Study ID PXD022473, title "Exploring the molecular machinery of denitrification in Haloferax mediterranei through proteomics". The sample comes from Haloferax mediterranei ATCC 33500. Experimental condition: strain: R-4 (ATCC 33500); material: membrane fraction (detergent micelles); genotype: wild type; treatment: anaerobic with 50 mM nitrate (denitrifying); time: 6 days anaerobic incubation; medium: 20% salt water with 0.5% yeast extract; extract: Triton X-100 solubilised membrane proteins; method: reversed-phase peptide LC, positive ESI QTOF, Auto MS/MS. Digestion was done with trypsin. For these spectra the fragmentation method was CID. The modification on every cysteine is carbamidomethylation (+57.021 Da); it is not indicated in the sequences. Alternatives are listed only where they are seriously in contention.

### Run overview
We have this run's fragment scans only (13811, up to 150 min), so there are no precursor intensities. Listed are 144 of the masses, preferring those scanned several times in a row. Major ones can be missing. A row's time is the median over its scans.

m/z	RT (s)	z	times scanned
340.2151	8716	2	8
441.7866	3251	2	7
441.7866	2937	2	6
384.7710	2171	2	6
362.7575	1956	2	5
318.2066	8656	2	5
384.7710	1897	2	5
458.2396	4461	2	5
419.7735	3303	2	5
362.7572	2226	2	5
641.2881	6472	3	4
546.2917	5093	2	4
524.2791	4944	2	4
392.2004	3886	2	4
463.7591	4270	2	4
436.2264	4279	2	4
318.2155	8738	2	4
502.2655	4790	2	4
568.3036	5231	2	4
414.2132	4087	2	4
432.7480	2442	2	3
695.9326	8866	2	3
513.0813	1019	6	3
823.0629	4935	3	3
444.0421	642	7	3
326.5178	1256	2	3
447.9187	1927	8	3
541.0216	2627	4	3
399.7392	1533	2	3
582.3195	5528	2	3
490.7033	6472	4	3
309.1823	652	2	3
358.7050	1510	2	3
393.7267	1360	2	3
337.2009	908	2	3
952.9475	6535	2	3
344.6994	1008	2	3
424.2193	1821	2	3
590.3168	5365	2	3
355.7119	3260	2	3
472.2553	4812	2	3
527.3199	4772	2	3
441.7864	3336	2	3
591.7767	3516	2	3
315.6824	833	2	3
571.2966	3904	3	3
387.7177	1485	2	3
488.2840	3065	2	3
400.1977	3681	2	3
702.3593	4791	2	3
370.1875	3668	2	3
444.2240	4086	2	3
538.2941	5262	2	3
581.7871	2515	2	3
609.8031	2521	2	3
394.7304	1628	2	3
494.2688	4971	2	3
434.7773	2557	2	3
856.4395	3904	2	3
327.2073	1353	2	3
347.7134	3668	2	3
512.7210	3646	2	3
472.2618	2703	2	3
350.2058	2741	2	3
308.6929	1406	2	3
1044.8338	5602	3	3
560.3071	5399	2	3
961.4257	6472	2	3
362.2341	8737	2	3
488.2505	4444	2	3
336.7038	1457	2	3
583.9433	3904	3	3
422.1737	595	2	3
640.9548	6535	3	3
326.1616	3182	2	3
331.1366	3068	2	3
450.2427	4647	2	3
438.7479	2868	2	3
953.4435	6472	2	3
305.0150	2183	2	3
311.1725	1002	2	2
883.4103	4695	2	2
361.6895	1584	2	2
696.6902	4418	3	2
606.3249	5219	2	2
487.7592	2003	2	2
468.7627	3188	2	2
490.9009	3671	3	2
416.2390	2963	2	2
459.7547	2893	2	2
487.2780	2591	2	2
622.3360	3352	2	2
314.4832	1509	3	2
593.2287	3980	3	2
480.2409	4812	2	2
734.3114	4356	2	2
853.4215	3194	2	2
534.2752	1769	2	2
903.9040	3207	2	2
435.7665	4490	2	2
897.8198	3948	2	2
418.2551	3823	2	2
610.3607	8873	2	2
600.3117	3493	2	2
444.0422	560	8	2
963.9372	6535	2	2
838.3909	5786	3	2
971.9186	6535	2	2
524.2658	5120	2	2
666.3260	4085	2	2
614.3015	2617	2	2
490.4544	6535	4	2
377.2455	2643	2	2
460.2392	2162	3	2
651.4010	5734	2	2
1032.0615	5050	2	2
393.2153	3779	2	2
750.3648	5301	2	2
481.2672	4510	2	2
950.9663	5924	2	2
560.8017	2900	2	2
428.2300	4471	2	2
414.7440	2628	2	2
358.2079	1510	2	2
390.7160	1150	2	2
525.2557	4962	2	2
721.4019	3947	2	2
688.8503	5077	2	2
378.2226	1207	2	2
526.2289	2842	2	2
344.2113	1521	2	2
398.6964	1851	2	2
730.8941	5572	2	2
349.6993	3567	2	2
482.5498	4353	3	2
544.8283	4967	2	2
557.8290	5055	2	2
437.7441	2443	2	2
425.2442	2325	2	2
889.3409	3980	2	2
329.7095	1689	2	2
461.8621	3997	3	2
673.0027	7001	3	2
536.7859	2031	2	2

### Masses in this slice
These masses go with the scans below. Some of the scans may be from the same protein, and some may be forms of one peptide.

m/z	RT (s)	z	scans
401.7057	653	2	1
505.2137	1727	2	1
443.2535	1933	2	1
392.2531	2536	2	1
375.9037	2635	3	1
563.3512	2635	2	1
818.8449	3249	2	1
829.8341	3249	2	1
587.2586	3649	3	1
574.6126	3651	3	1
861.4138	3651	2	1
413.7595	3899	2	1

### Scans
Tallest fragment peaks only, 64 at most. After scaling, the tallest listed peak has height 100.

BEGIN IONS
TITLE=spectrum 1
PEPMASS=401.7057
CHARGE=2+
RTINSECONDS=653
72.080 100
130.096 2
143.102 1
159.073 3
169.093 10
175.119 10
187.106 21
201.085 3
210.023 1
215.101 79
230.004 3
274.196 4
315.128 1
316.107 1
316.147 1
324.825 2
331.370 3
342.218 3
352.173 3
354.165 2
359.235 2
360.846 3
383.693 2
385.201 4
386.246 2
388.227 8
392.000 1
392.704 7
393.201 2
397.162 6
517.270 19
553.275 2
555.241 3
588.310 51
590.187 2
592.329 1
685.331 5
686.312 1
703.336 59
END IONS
Rank 1: VDAENVR
Estimated confidence: confident
Protein: Large ribosomal subunit protein eL31 (rpl31R, I3R0V9)
Assigned peaks: 175.119 -> y1 | 388.227 -> y3 | 517.270 -> y4 | 588.310 -> y5 | 703.336 -> y6 | 352.173 -> y6++ | 215.101 -> b2 | 685.331 -> y6-H2O | 686.312 -> y6-NH3 | 187.106 -> a2 | 392.704 -> prec-H2O++ | 393.201 -> prec-NH3++ | 201.085 -> internal AE | 315.128 -> internal AEN | 72.080 -> immonium V

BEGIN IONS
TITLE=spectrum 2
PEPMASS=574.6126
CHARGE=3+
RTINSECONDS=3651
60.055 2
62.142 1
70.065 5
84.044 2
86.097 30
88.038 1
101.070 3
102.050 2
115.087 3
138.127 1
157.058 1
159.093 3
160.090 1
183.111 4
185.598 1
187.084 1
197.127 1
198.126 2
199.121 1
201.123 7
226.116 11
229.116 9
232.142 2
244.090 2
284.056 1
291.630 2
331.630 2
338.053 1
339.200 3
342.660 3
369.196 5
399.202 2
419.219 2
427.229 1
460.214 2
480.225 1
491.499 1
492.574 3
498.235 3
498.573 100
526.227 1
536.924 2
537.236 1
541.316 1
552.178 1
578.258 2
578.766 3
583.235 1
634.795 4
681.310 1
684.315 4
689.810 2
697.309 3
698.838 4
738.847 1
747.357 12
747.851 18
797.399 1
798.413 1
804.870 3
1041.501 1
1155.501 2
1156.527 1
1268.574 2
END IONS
Rank 1: LDPQINEDIWEHGR
Estimated confidence: confident
Protein: Large ribosomal subunit protein eL31 (rpl31R, I3R0V9)
Assigned peaks: 232.142 -> y2 | 369.196 -> y3 | 498.235 -> y4 | 684.315 -> y5 | 342.660 -> y5++ | 797.399 -> y6 | 399.202 -> y6++ | 1155.501 -> y9 | 578.258 -> y9++ | 1268.574 -> y10 | 634.795 -> y10++ | 698.838 -> y11++ | 747.357 -> y12++ | 498.573 -> y12+++ | 804.870 -> y13++ | 229.116 -> b2 | 480.225 -> y4-H2O | 689.810 -> y11-H2O++ | 738.847 -> y12-NH3++ | 201.123 -> a2 | 339.200 -> internal PQI | 697.309 -> internal PQINED | 70.065 -> immonium P | 84.044 -> immonium E-H2O | 86.097 -> immonium L/I | 88.038 -> immonium D | 101.070 -> immonium Q | 159.093 -> immonium W

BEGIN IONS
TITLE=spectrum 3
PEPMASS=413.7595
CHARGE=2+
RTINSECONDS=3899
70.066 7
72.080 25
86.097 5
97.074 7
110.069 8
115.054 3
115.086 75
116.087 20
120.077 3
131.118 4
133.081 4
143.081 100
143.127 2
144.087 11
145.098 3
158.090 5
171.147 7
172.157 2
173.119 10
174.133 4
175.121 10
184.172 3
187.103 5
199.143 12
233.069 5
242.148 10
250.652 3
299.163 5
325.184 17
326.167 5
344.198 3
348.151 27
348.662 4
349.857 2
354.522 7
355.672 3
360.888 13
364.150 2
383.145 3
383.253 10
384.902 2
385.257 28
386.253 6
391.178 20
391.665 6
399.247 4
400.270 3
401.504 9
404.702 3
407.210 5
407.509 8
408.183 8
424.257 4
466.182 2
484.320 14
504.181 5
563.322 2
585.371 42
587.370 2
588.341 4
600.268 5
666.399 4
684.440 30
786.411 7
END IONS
Rank 1: [Carbamyl]-VVTVPLR
Estimated confidence: fairly confident
Protein: Large ribosomal subunit protein eL31 (rpl31R, I3R0V9)
Assigned peaks: 175.121 -> y1 | 385.257 -> y3 | 484.320 -> y4 | 585.371 -> y5 | 684.440 -> y6 | 143.081 -> b1 | 242.148 -> b2 | 158.090 -> y1-NH3 | 325.184 -> b3-H2O | 424.257 -> b4-H2O | 115.086 -> a1 | 70.066 -> immonium P | 72.080 -> immonium V | 86.097 -> immonium L/I

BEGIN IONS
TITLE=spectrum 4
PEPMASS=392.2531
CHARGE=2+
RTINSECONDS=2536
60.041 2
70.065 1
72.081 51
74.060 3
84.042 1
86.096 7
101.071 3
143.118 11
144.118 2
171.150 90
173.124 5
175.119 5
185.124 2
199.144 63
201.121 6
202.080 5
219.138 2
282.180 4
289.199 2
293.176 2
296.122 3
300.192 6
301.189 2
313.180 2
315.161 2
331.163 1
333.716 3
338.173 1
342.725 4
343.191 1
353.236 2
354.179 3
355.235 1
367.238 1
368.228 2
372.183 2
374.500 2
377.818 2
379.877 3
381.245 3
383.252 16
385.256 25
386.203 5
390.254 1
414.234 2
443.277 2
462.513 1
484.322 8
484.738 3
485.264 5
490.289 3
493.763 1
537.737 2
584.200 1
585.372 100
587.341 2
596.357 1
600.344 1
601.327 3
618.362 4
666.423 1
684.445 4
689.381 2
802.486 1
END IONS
Against scan 3, this peptide measures about 43.01 Da lighter. Recurring here: scan 3's y1, y3, y4, y5 and y6.
Rank 1: VVTVPLR
Estimated confidence: fairly confident
Protein: Large ribosomal subunit protein eL31 (rpl31R, I3R0V9)
Assigned peaks: 175.119 -> y1 | 385.256 -> y3 | 484.322 -> y4 | 585.372 -> y5 | 684.445 -> y6 | 342.725 -> y6++ | 199.144 -> b2 | 300.192 -> b3 | 368.228 -> y3-NH3 | 666.423 -> y6-H2O | 333.716 -> y6-H2O++ | 282.180 -> b3-H2O | 381.245 -> b4-H2O | 171.150 -> a2 | 383.252 -> prec-H2O++ | 70.065 -> immonium P | 72.081 -> immonium V | 74.060 -> immonium T | 86.096 -> immonium L/I

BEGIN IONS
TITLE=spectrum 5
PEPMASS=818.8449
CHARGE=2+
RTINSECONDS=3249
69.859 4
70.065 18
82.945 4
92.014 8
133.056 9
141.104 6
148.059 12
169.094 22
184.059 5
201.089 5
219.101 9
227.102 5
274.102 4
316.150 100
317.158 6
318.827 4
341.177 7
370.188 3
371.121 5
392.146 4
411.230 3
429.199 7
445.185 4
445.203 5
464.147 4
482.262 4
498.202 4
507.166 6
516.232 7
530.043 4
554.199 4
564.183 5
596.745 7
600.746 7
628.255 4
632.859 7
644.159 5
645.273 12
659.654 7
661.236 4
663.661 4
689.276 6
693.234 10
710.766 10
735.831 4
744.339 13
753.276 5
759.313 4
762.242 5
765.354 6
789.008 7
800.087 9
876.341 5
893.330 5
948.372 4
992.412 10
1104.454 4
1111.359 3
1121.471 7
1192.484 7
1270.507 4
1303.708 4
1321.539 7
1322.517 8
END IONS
Rank 1: FDEDGESIVEAEPAE
Estimated confidence: confident
Protein: Large ribosomal subunit protein eL31 (rpl31R, I3R0V9)
Assigned peaks: 148.059 -> y1 | 219.101 -> y2 | 316.150 -> y3 | 445.185 -> y4 | 516.232 -> y5 | 645.273 -> y6 | 744.339 -> y7 | 392.146 -> b3 | 507.166 -> b4 | 564.183 -> b5 | 693.234 -> b6 | 992.412 -> b9 | 1121.471 -> b10 | 1192.484 -> b11 | 1321.539 -> b12 | 201.089 -> y2-H2O | 227.102 -> internal EP | 274.102 -> internal GES | 429.199 -> internal VEAE | 70.065 -> immonium P

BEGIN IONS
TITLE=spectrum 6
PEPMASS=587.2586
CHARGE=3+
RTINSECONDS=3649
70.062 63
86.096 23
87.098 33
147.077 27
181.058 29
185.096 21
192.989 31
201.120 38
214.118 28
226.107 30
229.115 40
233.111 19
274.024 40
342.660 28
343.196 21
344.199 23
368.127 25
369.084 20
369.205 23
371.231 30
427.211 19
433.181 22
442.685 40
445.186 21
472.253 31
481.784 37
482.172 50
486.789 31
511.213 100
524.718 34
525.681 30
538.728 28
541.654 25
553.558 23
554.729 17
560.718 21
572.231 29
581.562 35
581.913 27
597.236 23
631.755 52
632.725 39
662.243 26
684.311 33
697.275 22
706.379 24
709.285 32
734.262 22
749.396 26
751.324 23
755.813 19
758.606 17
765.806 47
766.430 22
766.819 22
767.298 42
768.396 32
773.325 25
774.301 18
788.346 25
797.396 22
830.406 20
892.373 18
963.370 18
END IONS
Rank 1: LDPQINEDIWEHGR plus a calcium ion in place of two protons (+37.947 Da), site not determined
Estimated confidence: doubtful
Protein: Large ribosomal subunit protein eL31 (rpl31R, I3R0V9), if the peptide is right
Assigned peaks: 684.311 -> y5 | 342.660 -> y5++ | 797.396 -> y6 | 597.236 -> y9++ | 229.115 -> b2 | 963.370 -> b8 | 709.285 -> y11-NH3++ | 755.813 -> b12-H2O++ | 201.120 -> a2 | 70.062 -> immonium P | 86.096 -> immonium L/I

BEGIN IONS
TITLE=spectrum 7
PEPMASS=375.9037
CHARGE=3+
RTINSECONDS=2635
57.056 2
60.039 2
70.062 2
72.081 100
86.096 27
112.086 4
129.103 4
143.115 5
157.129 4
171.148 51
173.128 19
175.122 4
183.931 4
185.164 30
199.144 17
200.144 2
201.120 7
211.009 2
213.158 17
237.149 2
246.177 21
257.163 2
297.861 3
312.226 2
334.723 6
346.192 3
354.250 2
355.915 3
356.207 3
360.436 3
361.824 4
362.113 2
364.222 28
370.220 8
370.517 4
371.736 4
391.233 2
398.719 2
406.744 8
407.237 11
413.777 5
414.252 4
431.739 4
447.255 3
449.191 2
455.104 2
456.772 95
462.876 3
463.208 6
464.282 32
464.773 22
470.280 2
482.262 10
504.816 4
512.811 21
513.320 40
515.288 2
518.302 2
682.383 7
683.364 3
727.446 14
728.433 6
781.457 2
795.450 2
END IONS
Rank 1: VVTVPLRDVK
Estimated confidence: leaning
Protein: Large ribosomal subunit protein eL31 (rpl31R, I3R0V9), if the peptide is right
Assigned peaks: 246.177 -> y2 | 727.446 -> y6 | 364.222 -> y6++ | 464.282 -> y8++ | 199.144 -> b2 | 129.103 -> y1-H2O | 504.816 -> y9-H2O++ | 171.148 -> a2 | 370.220 -> prec-NH3+++ | 72.081 -> immonium V | 86.096 -> immonium L/I | 112.086 -> immonium R-NH3

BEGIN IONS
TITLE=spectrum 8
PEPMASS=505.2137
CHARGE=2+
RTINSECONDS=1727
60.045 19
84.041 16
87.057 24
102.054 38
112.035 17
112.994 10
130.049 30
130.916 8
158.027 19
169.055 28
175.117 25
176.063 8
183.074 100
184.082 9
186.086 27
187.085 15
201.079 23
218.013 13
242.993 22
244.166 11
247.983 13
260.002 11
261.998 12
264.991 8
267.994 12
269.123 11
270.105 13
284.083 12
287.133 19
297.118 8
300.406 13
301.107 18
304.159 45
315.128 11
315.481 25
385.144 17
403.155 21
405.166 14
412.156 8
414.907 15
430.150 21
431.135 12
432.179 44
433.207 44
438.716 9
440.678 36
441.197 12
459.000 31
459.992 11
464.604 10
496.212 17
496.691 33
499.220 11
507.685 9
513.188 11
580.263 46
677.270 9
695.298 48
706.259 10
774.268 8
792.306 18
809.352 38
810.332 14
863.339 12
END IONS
Rank 1: [Acetyl]-SANDFEER
Estimated confidence: confident
Protein: Large ribosomal subunit protein eL31 (rpl31R, I3R0V9)
Assigned peaks: 175.117 -> y1 | 304.159 -> y2 | 433.207 -> y3 | 580.263 -> y4 | 695.298 -> y5 | 809.352 -> y6 | 405.166 -> y6++ | 130.049 -> b1 | 315.128 -> b3 | 430.150 -> b4 | 706.259 -> b6 | 792.306 -> y6-NH3 | 863.339 -> y7-NH3 | 432.179 -> y7-NH3++ | 183.074 -> b2-H2O | 297.118 -> b3-H2O | 102.054 -> a1 | 287.133 -> a3 | 496.212 -> prec-H2O++ | 496.691 -> prec-NH3++ | 186.086 -> internal AN | 60.045 -> immonium S

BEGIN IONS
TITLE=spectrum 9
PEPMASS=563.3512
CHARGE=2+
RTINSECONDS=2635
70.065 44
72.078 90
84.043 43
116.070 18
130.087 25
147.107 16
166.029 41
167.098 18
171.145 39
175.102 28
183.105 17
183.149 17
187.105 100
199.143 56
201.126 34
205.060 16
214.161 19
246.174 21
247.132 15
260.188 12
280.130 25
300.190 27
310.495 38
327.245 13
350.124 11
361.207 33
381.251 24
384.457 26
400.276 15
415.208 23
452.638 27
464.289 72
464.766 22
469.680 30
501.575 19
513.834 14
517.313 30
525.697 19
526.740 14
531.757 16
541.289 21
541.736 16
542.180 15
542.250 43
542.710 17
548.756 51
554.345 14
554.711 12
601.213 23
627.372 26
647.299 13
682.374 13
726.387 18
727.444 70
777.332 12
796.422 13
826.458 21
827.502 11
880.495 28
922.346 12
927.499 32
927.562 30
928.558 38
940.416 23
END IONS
Compared with scan 4, this peptide measures about 342.20 Da heavier. The peaks in common include that scan's b2 and b3. Shifted by that mass: that scan's y1 to 517.313 (y4 here), y3 to 727.444 (y6 here), y5 to 927.562 (y8 here).
Rank 1: VVTVPLRDVK
Estimated confidence: fairly confident
Protein: Large ribosomal subunit protein eL31 (rpl31R, I3R0V9)
Assigned peaks: 361.207 -> y3 | 517.313 -> y4 | 727.444 -> y6 | 927.562 -> y8 | 464.289 -> y8++ | 199.143 -> b2 | 300.190 -> b3 | 130.087 -> y1-NH3 | 381.251 -> b4-H2O | 554.345 -> prec-H2O++ | 70.065 -> immonium P | 72.078 -> immonium V

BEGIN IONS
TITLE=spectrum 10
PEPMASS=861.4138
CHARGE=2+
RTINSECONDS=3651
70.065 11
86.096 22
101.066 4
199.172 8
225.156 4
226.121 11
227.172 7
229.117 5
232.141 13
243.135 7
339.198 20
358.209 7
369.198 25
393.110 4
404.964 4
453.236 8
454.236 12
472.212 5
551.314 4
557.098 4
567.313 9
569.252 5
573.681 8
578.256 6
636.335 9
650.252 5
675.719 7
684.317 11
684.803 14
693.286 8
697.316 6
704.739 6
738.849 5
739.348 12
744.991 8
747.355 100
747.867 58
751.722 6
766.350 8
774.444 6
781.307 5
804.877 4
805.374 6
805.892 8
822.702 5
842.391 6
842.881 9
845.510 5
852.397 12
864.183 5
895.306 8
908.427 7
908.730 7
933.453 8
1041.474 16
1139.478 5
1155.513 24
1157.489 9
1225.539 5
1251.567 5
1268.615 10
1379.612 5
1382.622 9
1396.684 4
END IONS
Same neutral mass as scan 2, in a different charge state and at about the same time. Shared peaks include scan 2's b2, y2, y3, y5, y9, y9++, y12++ and y13++.
Rank 1: LDPQINEDIWEHGR
Estimated confidence: confident
Protein: Large ribosomal subunit protein eL31 (rpl31R, I3R0V9)
Assigned peaks: 232.141 -> y2 | 369.198 -> y3 | 684.317 -> y5 | 1041.474 -> y8 | 1155.513 -> y9 | 578.256 -> y9++ | 1268.615 -> y10 | 1396.684 -> y11 | 747.355 -> y12++ | 804.877 -> y13++ | 229.117 -> b2 | 454.236 -> b4 | 567.313 -> b5 | 569.252 -> y9-H2O++ | 1251.567 -> y10-NH3 | 1379.612 -> y11-NH3 | 738.849 -> y12-NH3++ | 852.397 -> prec-H2O++ | 697.316 -> internal PQINED | 70.065 -> immonium P | 86.096 -> immonium L/I | 805.374 -> y13++ M+1

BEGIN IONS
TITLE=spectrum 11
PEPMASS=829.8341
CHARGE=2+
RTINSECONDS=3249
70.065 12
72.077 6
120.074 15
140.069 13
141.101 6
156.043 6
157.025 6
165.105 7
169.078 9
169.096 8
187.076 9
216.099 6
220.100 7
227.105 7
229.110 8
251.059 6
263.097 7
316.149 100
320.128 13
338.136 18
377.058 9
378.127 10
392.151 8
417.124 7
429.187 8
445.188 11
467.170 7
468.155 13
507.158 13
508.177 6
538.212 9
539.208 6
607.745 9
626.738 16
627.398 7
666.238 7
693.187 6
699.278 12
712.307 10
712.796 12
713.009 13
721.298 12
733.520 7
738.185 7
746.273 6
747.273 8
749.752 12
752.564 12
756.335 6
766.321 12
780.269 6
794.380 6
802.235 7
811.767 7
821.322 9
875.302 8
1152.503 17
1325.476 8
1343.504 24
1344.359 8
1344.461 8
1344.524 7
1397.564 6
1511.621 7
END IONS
Compared with scan 5, the neutral mass is about 21.98 Da heavier. The peaks in common include scan 5's b3 and y3. Shifted by that mass: that scan's b12 to 1343.504, y4 to 467.170, y5 to 538.212, y7 to 766.321.
Rank 1: FDEDGESIVEAEPAE + a sodium ion in place of a proton (+21.982 Da) (site open)
Estimated confidence: fairly confident
Protein: Large ribosomal subunit protein eL31 (rpl31R, I3R0V9)
Assigned peaks: 316.149 -> y3 | 467.170 -> y4 | 538.212 -> y5 | 766.321 -> y7 | 1152.503 -> y11 | 392.151 -> b3 | 780.269 -> b7 | 1343.504 -> b12 | 1511.621 -> b14 | 821.322 -> prec-NH3++ | 417.124 -> internal DEDG | 70.065 -> immonium P

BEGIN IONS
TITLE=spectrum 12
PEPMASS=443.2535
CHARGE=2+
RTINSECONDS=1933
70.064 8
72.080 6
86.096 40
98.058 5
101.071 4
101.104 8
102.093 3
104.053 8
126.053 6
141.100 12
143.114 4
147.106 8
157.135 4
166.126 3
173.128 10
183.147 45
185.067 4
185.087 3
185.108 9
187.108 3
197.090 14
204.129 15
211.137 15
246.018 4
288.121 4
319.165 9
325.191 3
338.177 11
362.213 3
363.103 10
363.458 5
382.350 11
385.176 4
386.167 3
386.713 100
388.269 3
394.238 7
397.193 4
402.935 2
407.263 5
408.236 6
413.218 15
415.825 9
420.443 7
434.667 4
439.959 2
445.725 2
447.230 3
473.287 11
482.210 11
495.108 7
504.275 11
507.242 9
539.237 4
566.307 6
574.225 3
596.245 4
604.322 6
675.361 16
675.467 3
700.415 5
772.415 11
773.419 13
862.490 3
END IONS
Rank 1: not identified

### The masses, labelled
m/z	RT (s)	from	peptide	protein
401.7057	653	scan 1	VDAENVR	rpl31R
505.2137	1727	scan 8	[Acetyl]-SANDFEER	rpl31R
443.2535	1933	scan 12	not assigned	-
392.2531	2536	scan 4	VVTVPLR	rpl31R
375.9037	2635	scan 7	VVTVPLRDVK (uncertain)	rpl31R, if the peptide is right
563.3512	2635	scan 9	VVTVPLRDVK	rpl31R
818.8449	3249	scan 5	FDEDGESIVEAEPAE	rpl31R
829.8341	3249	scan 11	FDEDGESIVEAEPAE and a sodium ion in place of a proton (+21.982 Da), position not fixed by the fragments	rpl31R
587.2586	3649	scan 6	LDPQINEDIWEHGR and a calcium ion in place of two protons (+37.947 Da), position not fixed by the fragments (only a guess)	rpl31R, if the peptide is right
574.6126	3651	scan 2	LDPQINEDIWEHGR	rpl31R
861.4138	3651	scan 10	LDPQINEDIWEHGR	rpl31R
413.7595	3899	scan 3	[Carbamyl]-VVTVPLR	rpl31R

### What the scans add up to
- Scans 1, 2, 3, 4, 5, 8, 9, 10 and 11: 6 peptides of Large ribosomal subunit protein eL31 (rpl31R, I3R0V9). These scans cover residues 2-19, 44-64 and 78-92 of its 92 residues. Scans 6 and 7 may belong here too.